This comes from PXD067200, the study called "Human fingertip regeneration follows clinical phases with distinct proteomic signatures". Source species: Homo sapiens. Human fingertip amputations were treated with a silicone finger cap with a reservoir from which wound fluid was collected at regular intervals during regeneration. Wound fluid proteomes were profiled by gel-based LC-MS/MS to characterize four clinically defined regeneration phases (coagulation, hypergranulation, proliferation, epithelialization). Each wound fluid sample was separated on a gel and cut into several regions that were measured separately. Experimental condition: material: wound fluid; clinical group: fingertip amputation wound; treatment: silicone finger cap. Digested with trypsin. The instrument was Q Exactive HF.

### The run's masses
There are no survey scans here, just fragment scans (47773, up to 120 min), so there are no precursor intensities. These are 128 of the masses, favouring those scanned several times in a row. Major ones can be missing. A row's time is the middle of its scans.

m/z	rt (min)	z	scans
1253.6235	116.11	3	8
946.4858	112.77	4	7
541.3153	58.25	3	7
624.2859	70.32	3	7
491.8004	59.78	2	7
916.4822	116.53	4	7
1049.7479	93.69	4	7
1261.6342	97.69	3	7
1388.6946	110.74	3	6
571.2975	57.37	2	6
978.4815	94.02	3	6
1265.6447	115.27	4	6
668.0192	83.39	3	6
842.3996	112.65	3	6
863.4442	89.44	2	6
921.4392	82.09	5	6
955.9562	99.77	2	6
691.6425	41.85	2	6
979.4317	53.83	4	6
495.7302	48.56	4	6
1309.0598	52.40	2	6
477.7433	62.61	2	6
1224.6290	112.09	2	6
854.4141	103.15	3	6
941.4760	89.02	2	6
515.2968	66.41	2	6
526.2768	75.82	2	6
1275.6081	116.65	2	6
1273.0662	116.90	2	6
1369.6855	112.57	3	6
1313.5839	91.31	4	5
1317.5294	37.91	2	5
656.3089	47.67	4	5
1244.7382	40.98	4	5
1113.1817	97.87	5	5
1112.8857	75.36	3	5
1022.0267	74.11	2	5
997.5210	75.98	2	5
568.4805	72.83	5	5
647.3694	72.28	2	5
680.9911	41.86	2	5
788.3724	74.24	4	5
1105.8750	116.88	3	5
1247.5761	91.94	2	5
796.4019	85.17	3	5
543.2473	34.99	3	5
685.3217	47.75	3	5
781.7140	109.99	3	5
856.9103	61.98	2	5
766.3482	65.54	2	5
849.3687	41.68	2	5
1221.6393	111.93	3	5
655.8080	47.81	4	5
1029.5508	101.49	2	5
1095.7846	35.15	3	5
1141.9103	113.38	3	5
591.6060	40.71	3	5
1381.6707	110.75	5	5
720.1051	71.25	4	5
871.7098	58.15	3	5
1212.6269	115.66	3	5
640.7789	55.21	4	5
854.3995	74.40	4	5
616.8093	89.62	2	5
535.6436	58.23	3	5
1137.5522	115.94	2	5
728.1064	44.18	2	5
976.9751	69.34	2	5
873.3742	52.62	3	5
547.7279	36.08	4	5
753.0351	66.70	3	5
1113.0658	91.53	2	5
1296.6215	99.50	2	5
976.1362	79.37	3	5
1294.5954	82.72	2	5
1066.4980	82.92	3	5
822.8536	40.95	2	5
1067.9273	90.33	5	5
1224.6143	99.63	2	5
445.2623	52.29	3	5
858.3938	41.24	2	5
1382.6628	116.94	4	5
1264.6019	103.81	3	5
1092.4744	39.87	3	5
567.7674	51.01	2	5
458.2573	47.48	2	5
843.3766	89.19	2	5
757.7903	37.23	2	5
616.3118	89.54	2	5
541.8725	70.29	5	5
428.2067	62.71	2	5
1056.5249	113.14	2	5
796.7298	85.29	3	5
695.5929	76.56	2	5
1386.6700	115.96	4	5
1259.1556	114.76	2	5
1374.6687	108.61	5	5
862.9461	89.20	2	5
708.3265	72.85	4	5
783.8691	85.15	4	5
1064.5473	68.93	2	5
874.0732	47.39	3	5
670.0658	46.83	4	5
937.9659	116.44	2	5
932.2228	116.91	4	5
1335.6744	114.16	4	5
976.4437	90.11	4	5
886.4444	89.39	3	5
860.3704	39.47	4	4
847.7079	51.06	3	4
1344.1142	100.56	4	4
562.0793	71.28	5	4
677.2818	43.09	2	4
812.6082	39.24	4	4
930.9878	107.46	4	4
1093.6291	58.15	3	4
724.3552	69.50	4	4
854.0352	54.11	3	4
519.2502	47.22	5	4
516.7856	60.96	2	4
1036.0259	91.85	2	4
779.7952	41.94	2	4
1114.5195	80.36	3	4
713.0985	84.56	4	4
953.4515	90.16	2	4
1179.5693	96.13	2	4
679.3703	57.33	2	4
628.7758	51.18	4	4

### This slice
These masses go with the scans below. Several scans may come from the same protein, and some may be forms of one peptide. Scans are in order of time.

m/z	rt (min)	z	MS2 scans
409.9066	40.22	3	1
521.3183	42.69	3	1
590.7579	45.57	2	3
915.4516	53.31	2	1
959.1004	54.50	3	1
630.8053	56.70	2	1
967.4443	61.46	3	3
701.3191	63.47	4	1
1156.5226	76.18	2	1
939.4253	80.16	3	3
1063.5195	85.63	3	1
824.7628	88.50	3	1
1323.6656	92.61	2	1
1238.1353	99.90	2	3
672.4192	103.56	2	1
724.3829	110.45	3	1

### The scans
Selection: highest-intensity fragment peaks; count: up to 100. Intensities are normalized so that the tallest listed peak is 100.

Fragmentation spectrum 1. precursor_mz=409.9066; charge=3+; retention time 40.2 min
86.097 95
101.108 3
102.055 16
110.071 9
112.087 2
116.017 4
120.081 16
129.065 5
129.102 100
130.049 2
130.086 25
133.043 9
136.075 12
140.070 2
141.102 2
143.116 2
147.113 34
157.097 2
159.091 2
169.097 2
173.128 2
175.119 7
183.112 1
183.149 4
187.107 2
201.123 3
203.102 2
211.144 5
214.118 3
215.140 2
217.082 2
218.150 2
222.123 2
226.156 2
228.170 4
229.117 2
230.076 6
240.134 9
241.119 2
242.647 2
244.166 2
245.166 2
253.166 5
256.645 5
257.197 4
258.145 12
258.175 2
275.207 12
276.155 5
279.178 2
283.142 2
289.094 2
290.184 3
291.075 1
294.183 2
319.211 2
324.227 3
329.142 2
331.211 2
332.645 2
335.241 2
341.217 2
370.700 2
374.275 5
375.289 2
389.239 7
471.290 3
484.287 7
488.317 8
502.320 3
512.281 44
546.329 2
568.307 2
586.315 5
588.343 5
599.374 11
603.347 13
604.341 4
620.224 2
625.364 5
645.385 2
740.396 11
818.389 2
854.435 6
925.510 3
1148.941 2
Match: [Acetyl]-LRAEIDNVKK [uncertain]
Protein: Keratin, type II cytoskeletal 5 (KRT5, P13647) (or a close relative), if the peptide is right
Explained peaks: 86.097 [imm L/I] | 101.108 [imm K] | 102.055 [imm E] | 112.087 [imm R-NH3] | 129.102 [y1-H2O] | 130.086 [y1-NH3] | 147.113 [y1] | 201.123 [internal ID-CO] | 214.118 [internal NV] | 228.170 [internal VK] | 229.117 [internal ID] | 230.076 [internal DN] | 256.645 [b4^2] | 257.197 [y2-H2O] | 275.207 [y2] | 329.142 [internal DNV] | 370.700 [b6^2] | 374.275 [y3] | 471.290 [y4-NH3] | 484.287 [a4] | 488.317 [y4] | 512.281 [b4] | 586.315 [y5-NH3] | 603.347 [y5] | 625.364 [b5] | 740.396 [b6] | 854.435 [b7]

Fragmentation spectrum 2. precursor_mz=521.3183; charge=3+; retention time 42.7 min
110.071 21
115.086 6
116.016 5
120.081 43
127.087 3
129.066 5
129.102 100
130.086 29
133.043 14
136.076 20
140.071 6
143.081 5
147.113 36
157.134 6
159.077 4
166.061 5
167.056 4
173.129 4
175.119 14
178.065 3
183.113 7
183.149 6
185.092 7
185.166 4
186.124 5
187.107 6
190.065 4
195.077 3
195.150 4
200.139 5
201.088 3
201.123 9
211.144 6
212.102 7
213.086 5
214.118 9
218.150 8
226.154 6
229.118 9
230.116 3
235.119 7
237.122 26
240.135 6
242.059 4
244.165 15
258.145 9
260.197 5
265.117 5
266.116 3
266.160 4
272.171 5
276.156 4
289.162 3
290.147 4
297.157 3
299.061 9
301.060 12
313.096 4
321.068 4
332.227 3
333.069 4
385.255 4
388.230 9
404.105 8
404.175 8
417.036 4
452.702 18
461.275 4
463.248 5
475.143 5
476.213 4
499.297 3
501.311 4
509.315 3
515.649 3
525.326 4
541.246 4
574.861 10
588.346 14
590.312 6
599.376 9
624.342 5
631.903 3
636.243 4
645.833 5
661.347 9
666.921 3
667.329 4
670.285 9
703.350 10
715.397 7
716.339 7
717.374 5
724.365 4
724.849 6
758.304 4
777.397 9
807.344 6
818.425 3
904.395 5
Match: QTALVELLK[Carbamidomethyl]HKPK [outside chance]; else QTALVELLKHK[Carbamidomethyl]PK [outside chance]
Too few site-determining ions to place the modification firmly.
Protein: Albumin (ALB, P02769, Bos taurus), a common contaminant, if the peptide is right
Explained peaks for the first candidate: 110.071 [imm H] | 129.102 [y1-H2O] | 130.086 [y1-NH3] | 147.113 [y1] | 212.102 [b2-H2O] | 213.086 [b2-NH3] | 226.154 [y2-H2O] | 230.116 [b2] | 244.165 [y2] | 509.315 [y4] | 525.326 [y8^2] | 574.861 [y9^2] | 666.921 [y11^2]

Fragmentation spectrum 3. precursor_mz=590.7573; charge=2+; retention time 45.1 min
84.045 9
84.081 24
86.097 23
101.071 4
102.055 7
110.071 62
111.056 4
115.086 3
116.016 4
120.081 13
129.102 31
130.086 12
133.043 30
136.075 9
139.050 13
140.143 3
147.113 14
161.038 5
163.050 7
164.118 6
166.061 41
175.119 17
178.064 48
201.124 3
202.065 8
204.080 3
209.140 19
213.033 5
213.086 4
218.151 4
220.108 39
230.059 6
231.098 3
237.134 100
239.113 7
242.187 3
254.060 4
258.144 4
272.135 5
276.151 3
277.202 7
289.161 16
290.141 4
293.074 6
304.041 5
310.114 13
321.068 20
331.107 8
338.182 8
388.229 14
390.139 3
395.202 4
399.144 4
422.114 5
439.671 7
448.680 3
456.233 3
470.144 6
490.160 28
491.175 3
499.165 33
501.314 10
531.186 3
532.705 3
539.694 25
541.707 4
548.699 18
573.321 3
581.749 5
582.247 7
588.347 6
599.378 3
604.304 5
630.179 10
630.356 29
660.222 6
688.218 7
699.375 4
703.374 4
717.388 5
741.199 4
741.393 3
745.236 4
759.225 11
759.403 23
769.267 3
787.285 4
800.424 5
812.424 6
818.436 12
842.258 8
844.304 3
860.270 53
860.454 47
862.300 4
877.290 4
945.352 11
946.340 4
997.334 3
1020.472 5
Match: C[Carbamidomethyl]C[Carbamidomethyl]TKPE[Methyl]SER [outside chance]; else C[Carbamidomethyl]C[Carbamidomethyl]TKPESE[Methyl]R [outside chance]
Too few site-determining ions to place the modification firmly.
Protein: Albumin (ALB, P02769, Bos taurus), a common contaminant, if the peptide is right
Explained peaks for the first candidate: 84.045 [imm E-H2O] | 84.081 [imm K-NH3] | 102.055 [imm E] | 133.043 [a1] | 175.119 [y1] | 293.074 [a2] | 321.068 [b2] | 422.114 [b3] | 581.749 [p-H2O^2] | 582.247 [p-NH3^2] | 741.393 [y6-H2O] | 759.403 [y6] | 860.454 [y7] | 1020.472 [y8]

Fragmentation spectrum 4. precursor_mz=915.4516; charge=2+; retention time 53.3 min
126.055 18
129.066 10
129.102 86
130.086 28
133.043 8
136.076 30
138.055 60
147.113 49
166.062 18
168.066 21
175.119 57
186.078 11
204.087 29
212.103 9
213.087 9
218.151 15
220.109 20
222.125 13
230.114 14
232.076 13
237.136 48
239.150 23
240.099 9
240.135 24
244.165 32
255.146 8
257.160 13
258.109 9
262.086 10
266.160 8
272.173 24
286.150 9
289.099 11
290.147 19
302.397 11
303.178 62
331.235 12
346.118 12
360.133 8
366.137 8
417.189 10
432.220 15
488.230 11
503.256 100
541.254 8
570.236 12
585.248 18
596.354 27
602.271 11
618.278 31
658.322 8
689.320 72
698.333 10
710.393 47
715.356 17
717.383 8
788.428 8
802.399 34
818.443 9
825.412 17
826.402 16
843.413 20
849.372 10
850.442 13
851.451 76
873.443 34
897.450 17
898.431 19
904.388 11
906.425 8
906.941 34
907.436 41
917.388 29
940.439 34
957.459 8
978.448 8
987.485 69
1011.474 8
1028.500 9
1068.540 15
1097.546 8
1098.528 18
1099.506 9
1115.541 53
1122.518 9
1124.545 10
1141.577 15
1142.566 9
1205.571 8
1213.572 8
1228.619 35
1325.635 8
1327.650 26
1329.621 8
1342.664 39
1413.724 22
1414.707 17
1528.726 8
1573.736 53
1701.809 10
Match: KQC[Carbamidomethyl]ANLQNAIADAEQR [secure]
Protein: Keratin, type II cytoskeletal 5 (KRT5, P13647) (or a close relative)
Explained peaks: 133.043 [imm C(cam)] | 175.119 [y1] | 230.114 [internal EQ-CO] | 232.076 [internal C[Carbamidomethyl]A] | 239.150 [b2-H2O] | 240.099 [internal EQ-H2O] | 240.135 [b2-NH3] | 257.160 [b2] | 258.109 [internal EQ] | 286.150 [y2-NH3] | 303.178 [y2] | 346.118 [internal C[Carbamidomethyl]AN] | 360.133 [internal QC[Carbamidomethyl]A] | 417.189 [b3] | 432.220 [y3] | 488.230 [b4] | 503.256 [y4] | 585.248 [b5-NH3] | 602.271 [b5] | 618.278 [y5] | 689.320 [y6] | 698.333 [b6-NH3] | 715.356 [b6] | 802.399 [y7] | 825.412 [b7-H2O] | 843.413 [b7] | 873.443 [y8] | 906.941 [p-NH3^2] | 907.436 [p-NH3^2 13C] | 940.439 [b8-NH3] | 957.459 [b8] | 987.485 [y9] | 1011.474 [b9-NH3] | 1028.500 [b9] | 1097.546 [y10-H2O] | 1098.528 [y10-NH3] | 1115.541 [y10] | 1124.545 [b10-NH3] | 1141.577 [b10] | 1228.619 [y11] | 1325.635 [y12-NH3] | 1327.650 [b12] | 1342.664 [y12] | 1413.724 [y13] | 1573.736 [y14] | 1701.809 [y15]

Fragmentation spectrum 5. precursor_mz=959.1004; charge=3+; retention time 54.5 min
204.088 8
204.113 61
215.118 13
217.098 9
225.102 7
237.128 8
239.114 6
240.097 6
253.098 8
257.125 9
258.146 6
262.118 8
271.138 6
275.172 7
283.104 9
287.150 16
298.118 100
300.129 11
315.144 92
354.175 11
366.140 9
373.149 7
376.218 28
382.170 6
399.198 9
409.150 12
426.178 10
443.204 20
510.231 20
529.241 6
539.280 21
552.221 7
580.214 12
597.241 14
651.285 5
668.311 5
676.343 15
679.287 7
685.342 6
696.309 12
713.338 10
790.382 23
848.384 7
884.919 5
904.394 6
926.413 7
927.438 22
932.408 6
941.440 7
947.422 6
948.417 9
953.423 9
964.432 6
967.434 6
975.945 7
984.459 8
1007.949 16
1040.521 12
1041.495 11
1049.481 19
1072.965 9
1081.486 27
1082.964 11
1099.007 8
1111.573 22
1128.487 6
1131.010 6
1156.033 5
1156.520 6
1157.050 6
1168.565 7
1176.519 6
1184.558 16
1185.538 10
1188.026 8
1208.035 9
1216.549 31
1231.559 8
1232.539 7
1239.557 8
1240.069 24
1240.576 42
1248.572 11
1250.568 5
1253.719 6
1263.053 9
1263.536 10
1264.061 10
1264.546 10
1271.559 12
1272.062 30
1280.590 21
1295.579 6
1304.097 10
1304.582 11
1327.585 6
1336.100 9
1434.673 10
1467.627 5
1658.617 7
Match: WQEGNVFSC[Carbamidomethyl]SVM[Oxidation]H[Carbamidomethyl]EALHNHYTQK [outside chance]; else WQEGNVFSC[Carbamidomethyl]SVM[Oxidation]HE[Carbamidomethyl]ALHNHYTQK [outside chance]
Too few site-determining ions to place the modification firmly.
Protein: Immunoglobulin heavy constant gamma 4 (IGHG4, P01861), if the peptide is right
Explained peaks for the first candidate: 258.146 [y2-NH3] | 271.138 [internal GNV] | 275.172 [y2] | 287.150 [a2] | 298.118 [b2-NH3] | 315.144 [b2] | 376.218 [y3] | 426.178 [b3-H2O] | 539.280 [y4] | 597.241 [b5-H2O] | 676.343 [y5] | 696.309 [b6-H2O] | 790.382 [y6] | 927.438 [y7] | 948.417 [b8] | 953.423 [p-NH3^3] | 964.432 [y15^2] | 975.945 [y16-CH4SO^2] | 1007.949 [y16^2] | 1040.521 [y8] | 1049.481 [y17-CH4SO^2] | 1072.965 [y17-NH3^2] | 1081.486 [y17^2] | 1099.007 [y18-CH4SO^2] | 1111.573 [y9] | 1131.010 [y18^2] | 1156.033 [y19-CH4SO^2] | 1188.026 [y19^2] | 1208.035 [y20-NH3^2] | 1216.549 [y20^2] | 1272.062 [y21-H2O^2] | 1336.100 [y22-H2O^2] | 1434.673 [y11]

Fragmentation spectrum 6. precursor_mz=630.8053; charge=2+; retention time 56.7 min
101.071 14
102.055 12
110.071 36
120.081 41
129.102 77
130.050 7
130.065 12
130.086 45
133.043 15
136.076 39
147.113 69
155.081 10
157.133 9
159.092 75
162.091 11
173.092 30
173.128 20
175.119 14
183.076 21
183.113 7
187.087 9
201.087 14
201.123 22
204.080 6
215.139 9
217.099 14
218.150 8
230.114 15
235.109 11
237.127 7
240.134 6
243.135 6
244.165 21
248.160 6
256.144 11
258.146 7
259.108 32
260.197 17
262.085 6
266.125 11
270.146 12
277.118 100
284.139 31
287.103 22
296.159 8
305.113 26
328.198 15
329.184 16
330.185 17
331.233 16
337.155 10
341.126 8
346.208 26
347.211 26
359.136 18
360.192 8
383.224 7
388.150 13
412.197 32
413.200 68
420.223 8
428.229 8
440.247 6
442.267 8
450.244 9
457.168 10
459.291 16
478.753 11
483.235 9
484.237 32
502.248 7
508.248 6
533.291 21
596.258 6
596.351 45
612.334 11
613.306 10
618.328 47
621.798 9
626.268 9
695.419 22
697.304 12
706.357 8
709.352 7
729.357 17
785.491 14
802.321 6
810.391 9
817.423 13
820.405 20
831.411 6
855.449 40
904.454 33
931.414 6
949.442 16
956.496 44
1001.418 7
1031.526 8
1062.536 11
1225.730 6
Match: [Acetyl]-DFTC[Carbamidomethyl]VHQALK [uncertain]
Protein: Plasma protease C1 inhibitor (SERPING1, P05155), if the peptide is right
Explained peaks: 101.071 [imm Q] | 110.071 [imm H] | 120.081 [imm F] | 129.102 [y1-H2O] | 130.050 [a1] | 130.086 [y1-NH3] | 133.043 [imm C(cam)] | 147.113 [y1] | 260.197 [y2] | 277.118 [a2] | 287.103 [b2-H2O] | 305.113 [b2] | 331.233 [y3] | 388.150 [b3-H2O] | 428.229 [y7^2] | 442.267 [y4-NH3] | 450.244 [internal HQAL] | 459.291 [y4] | 478.753 [y8^2] | 596.351 [y5] | 621.798 [p-H2O^2] | 695.419 [y6] | 802.321 [b6] | 855.449 [y7] | 956.496 [y8] | 1001.418 [b8]

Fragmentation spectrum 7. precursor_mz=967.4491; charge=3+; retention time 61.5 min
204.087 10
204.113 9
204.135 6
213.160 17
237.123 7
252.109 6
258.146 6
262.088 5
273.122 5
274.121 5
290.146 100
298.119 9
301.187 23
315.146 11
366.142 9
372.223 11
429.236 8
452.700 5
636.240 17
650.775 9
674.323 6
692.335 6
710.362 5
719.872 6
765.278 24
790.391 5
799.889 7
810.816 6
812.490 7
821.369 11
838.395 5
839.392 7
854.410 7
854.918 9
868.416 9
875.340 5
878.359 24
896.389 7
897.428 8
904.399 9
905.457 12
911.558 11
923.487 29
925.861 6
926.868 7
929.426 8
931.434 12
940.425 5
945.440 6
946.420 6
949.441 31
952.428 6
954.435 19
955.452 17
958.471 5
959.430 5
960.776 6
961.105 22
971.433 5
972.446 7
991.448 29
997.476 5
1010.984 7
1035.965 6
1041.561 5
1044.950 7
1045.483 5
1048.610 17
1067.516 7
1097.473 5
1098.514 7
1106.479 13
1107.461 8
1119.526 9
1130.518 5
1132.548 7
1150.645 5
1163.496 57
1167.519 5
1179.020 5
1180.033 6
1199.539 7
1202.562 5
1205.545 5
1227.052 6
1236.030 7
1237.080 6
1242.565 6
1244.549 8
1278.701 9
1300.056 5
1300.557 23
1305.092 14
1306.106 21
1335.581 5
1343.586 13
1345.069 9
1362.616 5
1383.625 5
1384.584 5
Match: LVTDLTKVH[Oxidation]KEC[Carbamidomethyl]C[Carbamidomethyl]HGDLLEC[Carbamidomethyl]ADDR [favoured]
Protein: Albumin (ALB, P02769, Bos taurus), a common contaminant, if the peptide is right
Explained peaks: 213.160 [b2] | 273.122 [y2-NH3] | 290.146 [y2] | 429.236 [b4] | 636.240 [y5] | 650.775 [y11^2] | 765.278 [y6] | 810.816 [y13^2] | 875.340 [y14^2] | 878.359 [y7] | 955.452 [b16^2] | 991.448 [y8] | 1106.479 [y9] | 1163.496 [y10] | 1180.033 [y19^2] | 1300.557 [y11] | 1306.106 [b22^2] | 1335.581 [y22-H2O^2]

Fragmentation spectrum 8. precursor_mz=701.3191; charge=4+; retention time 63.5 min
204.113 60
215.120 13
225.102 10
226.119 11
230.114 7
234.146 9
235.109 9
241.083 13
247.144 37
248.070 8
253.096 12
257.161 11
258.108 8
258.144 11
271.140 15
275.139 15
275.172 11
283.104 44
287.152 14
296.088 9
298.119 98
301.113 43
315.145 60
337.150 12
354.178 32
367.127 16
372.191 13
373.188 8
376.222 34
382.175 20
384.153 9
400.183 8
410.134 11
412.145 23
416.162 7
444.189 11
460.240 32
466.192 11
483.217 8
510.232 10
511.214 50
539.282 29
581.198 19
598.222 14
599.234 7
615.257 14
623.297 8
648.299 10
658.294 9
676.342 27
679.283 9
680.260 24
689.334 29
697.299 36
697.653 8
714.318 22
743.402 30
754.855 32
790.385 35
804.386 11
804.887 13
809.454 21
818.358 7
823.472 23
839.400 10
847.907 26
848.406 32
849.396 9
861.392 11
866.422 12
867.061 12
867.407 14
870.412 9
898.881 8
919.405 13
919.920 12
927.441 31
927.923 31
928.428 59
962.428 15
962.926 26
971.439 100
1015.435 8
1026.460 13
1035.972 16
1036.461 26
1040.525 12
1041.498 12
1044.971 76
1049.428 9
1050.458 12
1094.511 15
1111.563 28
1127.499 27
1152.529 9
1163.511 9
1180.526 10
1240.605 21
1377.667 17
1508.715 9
Match: WQEGNVFSC[Carbamidomethyl]SVMHEALHNHYTQK [secure]
Protein: Immunoglobulin heavy constant gamma 4 (IGHG4, P01861)
Explained peaks: 226.119 [y5^3] | 230.114 [internal TQ] | 235.109 [internal FS] | 247.144 [internal VF] | 248.070 [internal SC[Carbamidomethyl]] | 257.161 [y2-H2O] | 258.108 [internal QE] | 258.144 [y2-NH3] | 271.140 [internal GNV] | 275.172 [y2] | 283.104 [internal EGN-H2O] | 287.152 [a2] | 298.119 [b2-NH3] | 301.113 [internal EGN] | 315.145 [b2] | 376.222 [y3] | 400.183 [internal EGNV] | 444.189 [b3] | 539.282 [y4] | 598.222 [b5-NH3] | 615.257 [b5] | 676.342 [y5] | 689.334 [y11^2] | 697.299 [b6-NH3] | 714.318 [b6] | 754.855 [y12^2] | 790.385 [y6] | 804.386 [y13^2] | 804.887 [y13^2 13C] | 839.400 [y14-NH3^2] | 847.907 [y14^2] | 848.406 [y14^2 13C] | 861.392 [b7] | 919.405 [y15-NH3^2] | 927.441 [y7] | 927.923 [y15^2] | 928.428 [y15^2 13C] | 962.428 [y16-H2O^2] | 962.926 [y16-NH3^2] | 971.439 [y16^2] | 1035.972 [y17-H2O^2] | 1036.461 [y17-NH3^2] | 1040.525 [y8] | 1044.971 [y17^2] | 1094.511 [y18^2] | 1111.563 [y9] | 1240.605 [y10] | 1377.667 [y11] | 1508.715 [y12]

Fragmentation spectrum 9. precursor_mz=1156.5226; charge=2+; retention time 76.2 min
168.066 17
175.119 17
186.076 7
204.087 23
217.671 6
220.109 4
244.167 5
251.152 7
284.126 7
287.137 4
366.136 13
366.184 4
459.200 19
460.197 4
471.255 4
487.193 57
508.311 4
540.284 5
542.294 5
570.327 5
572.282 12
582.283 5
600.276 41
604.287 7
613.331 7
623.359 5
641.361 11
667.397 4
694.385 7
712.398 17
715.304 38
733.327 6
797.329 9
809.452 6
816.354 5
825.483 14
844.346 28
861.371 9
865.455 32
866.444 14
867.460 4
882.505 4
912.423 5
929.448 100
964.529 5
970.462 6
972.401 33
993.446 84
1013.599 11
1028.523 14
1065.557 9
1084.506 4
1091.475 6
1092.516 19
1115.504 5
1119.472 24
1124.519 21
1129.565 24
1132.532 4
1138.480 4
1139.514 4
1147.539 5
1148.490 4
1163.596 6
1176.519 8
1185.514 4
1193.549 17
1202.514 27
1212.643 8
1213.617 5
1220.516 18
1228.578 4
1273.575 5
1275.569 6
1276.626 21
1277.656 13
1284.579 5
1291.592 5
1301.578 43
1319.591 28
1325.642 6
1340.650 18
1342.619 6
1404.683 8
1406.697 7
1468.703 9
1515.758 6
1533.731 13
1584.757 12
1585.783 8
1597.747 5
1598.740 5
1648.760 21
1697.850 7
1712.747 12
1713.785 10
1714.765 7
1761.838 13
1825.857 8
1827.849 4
Match: DSFHLDEQFTVPVEM[Oxidation]M[Oxidation]QAR [secure]
Protein: Alpha-2-antiplasmin (SERPINF2, P08697)
Explained peaks: 175.119 [y1] | 251.152 [internal HL] | 459.200 [a4] | 487.193 [b4] | 572.282 [a5] | 600.276 [b5] | 604.287 [y5-CH4SO] | 715.304 [b6] | 733.327 [y6-CH4SO] | 797.329 [y6] | 816.354 [a7] | 844.346 [b7] | 929.448 [y8-CH4SO] | 972.401 [b8] | 993.446 [y8] | 1028.523 [y9-CH4SO] | 1091.475 [a9] | 1092.516 [y9] | 1119.472 [b9] | 1124.519 [p-CH4SO^2] | 1129.565 [y10-CH4SO] | 1176.519 [y10-NH3] | 1193.549 [y10] | 1202.514 [b10-H2O] | 1220.516 [b10] | 1276.626 [y11-CH4SO] | 1291.592 [a11] | 1301.578 [b11-H2O] | 1319.591 [b11] | 1340.650 [y11] | 1404.683 [y12-CH4SO] | 1468.703 [y12] | 1533.731 [y13-CH4SO] | 1597.747 [y13] | 1598.740 [y13 13C] | 1648.760 [y14-CH4SO] | 1712.747 [y14] | 1761.838 [y15-CH4SO] | 1825.857 [y15]

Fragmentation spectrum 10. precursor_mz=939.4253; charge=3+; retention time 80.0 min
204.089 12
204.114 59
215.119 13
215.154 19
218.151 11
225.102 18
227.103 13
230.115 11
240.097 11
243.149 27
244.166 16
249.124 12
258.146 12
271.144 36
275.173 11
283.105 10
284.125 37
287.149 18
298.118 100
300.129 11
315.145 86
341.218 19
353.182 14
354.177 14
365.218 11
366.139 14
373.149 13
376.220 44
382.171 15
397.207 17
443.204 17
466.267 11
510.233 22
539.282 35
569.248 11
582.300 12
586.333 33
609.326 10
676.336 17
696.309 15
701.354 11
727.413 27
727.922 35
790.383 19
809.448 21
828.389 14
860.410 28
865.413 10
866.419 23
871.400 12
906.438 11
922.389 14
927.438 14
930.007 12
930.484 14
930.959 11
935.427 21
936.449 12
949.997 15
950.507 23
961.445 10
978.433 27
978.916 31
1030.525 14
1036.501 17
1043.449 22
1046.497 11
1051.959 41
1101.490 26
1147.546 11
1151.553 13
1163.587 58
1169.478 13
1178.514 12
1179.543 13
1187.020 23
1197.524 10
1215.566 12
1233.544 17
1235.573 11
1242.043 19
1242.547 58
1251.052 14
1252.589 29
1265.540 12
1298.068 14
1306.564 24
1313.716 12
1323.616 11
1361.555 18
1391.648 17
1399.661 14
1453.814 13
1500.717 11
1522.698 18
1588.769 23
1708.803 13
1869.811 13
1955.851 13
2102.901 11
Match: WQEGNVFSC[Carbamidomethyl]SVMHE[Methyl]ALHNHYTQK [outside chance]
Protein: Immunoglobulin heavy constant gamma 4 (IGHG4, P01861), if the peptide is right
Explained peaks: 258.146 [y2-NH3] | 275.173 [y2] | 287.149 [a2] | 298.118 [b2-NH3] | 315.145 [b2] | 376.220 [y3] | 539.282 [y4] | 676.336 [y5] | 696.309 [b6-H2O] | 790.383 [y6] | 927.438 [y7] | 978.433 [y16^2] | 1043.449 [y17-NH3^2] | 1051.959 [y17^2] | 1101.490 [y18^2] | 1178.514 [y20-NH3^2] | 1187.020 [y20^2] | 1242.547 [y21-H2O^2] | 1306.564 [y22-H2O^2] | 1391.648 [y11] | 1522.698 [y12] | 1708.803 [y14] | 1955.851 [y16] | 2102.901 [y17]

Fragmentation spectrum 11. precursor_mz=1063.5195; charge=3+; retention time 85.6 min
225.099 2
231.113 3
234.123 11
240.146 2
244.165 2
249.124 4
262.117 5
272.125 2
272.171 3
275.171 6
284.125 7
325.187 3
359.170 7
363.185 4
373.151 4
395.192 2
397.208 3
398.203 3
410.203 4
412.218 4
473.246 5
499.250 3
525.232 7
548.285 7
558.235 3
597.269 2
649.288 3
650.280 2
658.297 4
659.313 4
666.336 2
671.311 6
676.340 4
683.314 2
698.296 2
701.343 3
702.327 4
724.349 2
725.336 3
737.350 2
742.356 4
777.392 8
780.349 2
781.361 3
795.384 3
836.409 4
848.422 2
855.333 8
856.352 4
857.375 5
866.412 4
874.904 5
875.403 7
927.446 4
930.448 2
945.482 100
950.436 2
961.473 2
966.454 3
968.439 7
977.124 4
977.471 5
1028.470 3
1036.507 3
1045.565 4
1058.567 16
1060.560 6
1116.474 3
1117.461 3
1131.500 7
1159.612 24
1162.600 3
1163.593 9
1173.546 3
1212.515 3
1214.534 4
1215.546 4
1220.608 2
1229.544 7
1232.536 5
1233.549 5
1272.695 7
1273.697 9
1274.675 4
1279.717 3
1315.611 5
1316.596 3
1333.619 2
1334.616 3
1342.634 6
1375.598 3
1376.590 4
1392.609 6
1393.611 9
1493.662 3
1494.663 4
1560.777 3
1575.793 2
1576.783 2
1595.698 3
Match: unknown

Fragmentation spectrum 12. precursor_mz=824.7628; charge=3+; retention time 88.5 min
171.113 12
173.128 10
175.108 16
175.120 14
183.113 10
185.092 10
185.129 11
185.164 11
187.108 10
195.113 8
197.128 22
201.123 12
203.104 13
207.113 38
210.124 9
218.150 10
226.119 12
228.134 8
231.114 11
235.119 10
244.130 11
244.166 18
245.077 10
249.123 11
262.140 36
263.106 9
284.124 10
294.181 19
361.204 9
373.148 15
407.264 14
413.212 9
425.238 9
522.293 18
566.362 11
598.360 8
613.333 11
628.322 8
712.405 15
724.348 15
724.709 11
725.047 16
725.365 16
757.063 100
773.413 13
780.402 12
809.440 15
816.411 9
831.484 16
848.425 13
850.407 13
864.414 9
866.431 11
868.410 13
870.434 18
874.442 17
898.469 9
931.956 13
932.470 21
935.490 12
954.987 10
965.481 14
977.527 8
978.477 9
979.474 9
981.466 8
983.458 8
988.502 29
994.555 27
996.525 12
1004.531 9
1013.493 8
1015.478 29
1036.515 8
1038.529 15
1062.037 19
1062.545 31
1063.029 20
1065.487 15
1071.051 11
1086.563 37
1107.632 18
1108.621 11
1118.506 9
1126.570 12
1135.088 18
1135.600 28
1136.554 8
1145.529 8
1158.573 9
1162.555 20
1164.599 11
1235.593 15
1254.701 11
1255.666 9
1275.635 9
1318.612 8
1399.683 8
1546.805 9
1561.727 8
Match: TTPPVLDSDGSFFLYSR[Methyl]LTVDK [outside chance]
Protein: Immunoglobulin heavy constant gamma 4 (IGHG4, P01861), if the peptide is right
Explained peaks: 175.108 [a2] | 185.092 [b2-H2O] | 203.104 [b2] | 244.130 [y2-H2O] | 262.140 [y2] | 361.204 [y3] | 866.431 [y15-NH3^2] | 932.470 [y16^2] | 977.527 [y8-H2O] | 983.458 [b10] | 1038.529 [y18^2] | 1108.621 [y9] | 1126.570 [y20-H2O^2] | 1135.600 [y20^2] | 1546.805 [y13]

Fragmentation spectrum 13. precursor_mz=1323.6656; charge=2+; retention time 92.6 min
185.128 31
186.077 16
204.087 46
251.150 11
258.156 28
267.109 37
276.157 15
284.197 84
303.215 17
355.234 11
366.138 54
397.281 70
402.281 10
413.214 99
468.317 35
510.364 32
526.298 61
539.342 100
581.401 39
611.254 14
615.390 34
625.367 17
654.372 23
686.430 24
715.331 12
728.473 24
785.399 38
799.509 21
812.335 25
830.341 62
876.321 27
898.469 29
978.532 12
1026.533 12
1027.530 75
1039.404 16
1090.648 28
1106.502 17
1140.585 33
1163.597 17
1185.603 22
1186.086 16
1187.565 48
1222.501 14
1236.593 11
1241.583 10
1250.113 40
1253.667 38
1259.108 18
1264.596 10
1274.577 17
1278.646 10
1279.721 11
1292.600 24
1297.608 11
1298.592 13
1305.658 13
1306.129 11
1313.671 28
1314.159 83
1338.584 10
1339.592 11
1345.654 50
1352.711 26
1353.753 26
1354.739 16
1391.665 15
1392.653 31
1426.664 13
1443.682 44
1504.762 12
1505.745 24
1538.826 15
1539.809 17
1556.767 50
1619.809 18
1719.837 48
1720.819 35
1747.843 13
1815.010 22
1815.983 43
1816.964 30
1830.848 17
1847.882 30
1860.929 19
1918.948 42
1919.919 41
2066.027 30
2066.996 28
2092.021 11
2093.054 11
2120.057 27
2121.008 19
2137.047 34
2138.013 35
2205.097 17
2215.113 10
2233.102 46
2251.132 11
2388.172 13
Match: unidentified

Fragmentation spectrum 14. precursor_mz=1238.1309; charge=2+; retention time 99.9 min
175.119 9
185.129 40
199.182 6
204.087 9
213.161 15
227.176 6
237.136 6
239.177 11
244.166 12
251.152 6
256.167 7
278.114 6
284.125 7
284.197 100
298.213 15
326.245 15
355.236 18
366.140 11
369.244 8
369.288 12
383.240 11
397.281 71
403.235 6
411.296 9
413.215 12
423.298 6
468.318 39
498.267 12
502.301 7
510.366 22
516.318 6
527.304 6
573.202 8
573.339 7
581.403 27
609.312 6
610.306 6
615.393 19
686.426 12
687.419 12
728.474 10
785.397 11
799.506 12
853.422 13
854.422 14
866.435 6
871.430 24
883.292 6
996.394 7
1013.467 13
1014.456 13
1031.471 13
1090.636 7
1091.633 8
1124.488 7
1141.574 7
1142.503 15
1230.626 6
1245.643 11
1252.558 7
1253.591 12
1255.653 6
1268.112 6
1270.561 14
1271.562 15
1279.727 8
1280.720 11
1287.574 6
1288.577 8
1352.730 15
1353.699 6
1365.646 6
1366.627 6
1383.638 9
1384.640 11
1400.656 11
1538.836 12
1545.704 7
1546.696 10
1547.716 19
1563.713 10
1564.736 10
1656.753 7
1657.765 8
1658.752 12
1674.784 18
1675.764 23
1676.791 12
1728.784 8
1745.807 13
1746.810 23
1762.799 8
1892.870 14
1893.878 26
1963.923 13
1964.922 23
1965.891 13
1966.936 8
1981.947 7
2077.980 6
Match: no reliable match

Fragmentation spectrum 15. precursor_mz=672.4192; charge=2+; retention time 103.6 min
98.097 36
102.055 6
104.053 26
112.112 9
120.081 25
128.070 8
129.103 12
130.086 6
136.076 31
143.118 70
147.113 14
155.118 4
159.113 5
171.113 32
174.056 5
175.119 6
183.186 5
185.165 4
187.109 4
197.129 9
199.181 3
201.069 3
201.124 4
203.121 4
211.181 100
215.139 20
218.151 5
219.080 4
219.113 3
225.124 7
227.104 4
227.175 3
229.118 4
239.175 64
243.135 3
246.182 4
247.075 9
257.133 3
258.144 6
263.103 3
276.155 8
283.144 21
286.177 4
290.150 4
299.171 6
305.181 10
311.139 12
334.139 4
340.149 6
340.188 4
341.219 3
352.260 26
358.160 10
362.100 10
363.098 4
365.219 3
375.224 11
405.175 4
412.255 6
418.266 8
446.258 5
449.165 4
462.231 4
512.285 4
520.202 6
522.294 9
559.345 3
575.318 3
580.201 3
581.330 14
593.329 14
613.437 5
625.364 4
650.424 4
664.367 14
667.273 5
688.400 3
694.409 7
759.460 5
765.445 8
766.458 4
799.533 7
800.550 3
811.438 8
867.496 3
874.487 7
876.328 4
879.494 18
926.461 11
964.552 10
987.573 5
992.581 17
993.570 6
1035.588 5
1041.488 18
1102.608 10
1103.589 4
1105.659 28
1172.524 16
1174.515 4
Match: [Delta:H(2)C(2)]-LVLLNAIYLSAK [probable]
Protein: Plasma protease C1 inhibitor (SERPING1, P05155)
Explained peaks: 112.112 [a1] | 129.103 [y1-H2O] | 130.086 [y1-NH3] | 136.076 [imm Y] | 147.113 [y1] | 201.124 [y2-NH3] | 211.181 [a2] | 218.151 [y2] | 239.175 [b2] | 299.171 [internal LNA] | 305.181 [y3] | 341.219 [internal LLN] | 352.260 [b3] | 412.255 [internal LLNA] | 418.266 [y4] | 581.330 [y5] | 650.424 [b6] | 694.409 [y6] | 765.445 [y7] | 879.494 [y8] | 992.581 [y9] | 1105.659 [y10]

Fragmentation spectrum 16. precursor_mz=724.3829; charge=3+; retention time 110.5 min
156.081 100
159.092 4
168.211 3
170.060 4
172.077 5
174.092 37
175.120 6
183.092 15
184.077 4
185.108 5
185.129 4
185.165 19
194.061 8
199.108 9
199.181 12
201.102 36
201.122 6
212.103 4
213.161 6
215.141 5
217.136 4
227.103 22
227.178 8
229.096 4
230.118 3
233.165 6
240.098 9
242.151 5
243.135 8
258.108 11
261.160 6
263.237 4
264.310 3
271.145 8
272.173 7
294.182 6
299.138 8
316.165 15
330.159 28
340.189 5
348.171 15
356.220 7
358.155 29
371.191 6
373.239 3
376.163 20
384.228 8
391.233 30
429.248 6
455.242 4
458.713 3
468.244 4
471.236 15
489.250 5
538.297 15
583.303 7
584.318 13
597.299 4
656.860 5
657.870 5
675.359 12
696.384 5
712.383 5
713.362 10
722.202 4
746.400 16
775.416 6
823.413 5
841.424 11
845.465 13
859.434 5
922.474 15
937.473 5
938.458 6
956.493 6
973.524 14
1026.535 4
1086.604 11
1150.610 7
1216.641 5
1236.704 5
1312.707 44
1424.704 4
Match: [Acetyl]-WFLLEQPEIQVAHFPFK [probable]
Protein: Alpha-2-antiplasmin (SERPINF2, P08697)
Explained peaks: 159.092 [imm W] | 201.102 [a1] | 229.096 [b1] | 294.182 [y2] | 340.189 [internal PEI] | 348.171 [a2] | 356.220 [internal LLE] | 358.155 [b2-H2O] | 371.191 [internal LEQ] | 376.163 [b2] | 391.233 [y3] | 455.242 [internal VAHF] | 468.244 [internal LEQP] | 471.236 [b3-H2O] | 489.250 [b3] | 538.297 [y4] | 584.318 [b4-H2O] | 656.860 [y11^2] | 675.359 [y5] | 712.383 [y12-NH3^2] | 713.362 [b5-H2O] | 746.400 [y6] | 841.424 [b6-H2O] | 845.465 [y7] | 859.434 [b6] | 938.458 [b7-H2O] | 956.493 [b7] | 973.524 [y8] | 1086.604 [y9] | 1312.707 [y11]

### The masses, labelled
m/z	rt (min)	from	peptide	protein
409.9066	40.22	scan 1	[Acetyl]-LRAEIDNVKK (only a guess)	KRT5 (or a close relative), if the peptide is right
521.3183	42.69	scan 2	QTALVELLK[Carbamidomethyl]HKPK (only a guess)	ALB of Bos taurus, a contaminant, if the peptide is right
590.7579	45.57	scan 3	C[Carbamidomethyl]C[Carbamidomethyl]TKPE[Methyl]SER (only a guess)	ALB of Bos taurus, a contaminant, if the peptide is right
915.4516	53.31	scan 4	KQC[Carbamidomethyl]ANLQNAIADAEQR	KRT5 (or a close relative)
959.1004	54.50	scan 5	WQEGNVFSC[Carbamidomethyl]SVM[Oxidation]H[Carbamidomethyl]EALHNHYTQK (only a guess)	IGHG4, if the peptide is right
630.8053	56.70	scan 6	[Acetyl]-DFTC[Carbamidomethyl]VHQALK (uncertain)	SERPING1, if the peptide is right
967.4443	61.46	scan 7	LVTDLTKVH[Oxidation]KEC[Carbamidomethyl]C[Carbamidomethyl]HGDLLEC[Carbamidomethyl]ADDR (uncertain)	ALB of Bos taurus, a contaminant, if the peptide is right
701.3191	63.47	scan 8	WQEGNVFSC[Carbamidomethyl]SVMHEALHNHYTQK	IGHG4
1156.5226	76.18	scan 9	DSFHLDEQFTVPVEM[Oxidation]M[Oxidation]QAR	SERPINF2
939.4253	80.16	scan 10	WQEGNVFSC[Carbamidomethyl]SVMHE[Methyl]ALHNHYTQK (only a guess)	IGHG4, if the peptide is right
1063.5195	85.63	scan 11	unknown	-
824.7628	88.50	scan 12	TTPPVLDSDGSFFLYSR[Methyl]LTVDK (only a guess)	IGHG4, if the peptide is right
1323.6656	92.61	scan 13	unknown	-
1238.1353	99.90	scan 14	unknown	-
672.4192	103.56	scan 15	[Delta:H(2)C(2)]-LVLLNAIYLSAK	SERPING1
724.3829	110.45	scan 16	[Acetyl]-WFLLEQPEIQVAHFPFK	SERPINF2

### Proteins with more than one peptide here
- Scans 9 and 16: 2 peptides of Alpha-2-antiplasmin (SERPINF2, P08697). These scans cover residues 253-271 and 277-293 of its 491 residues.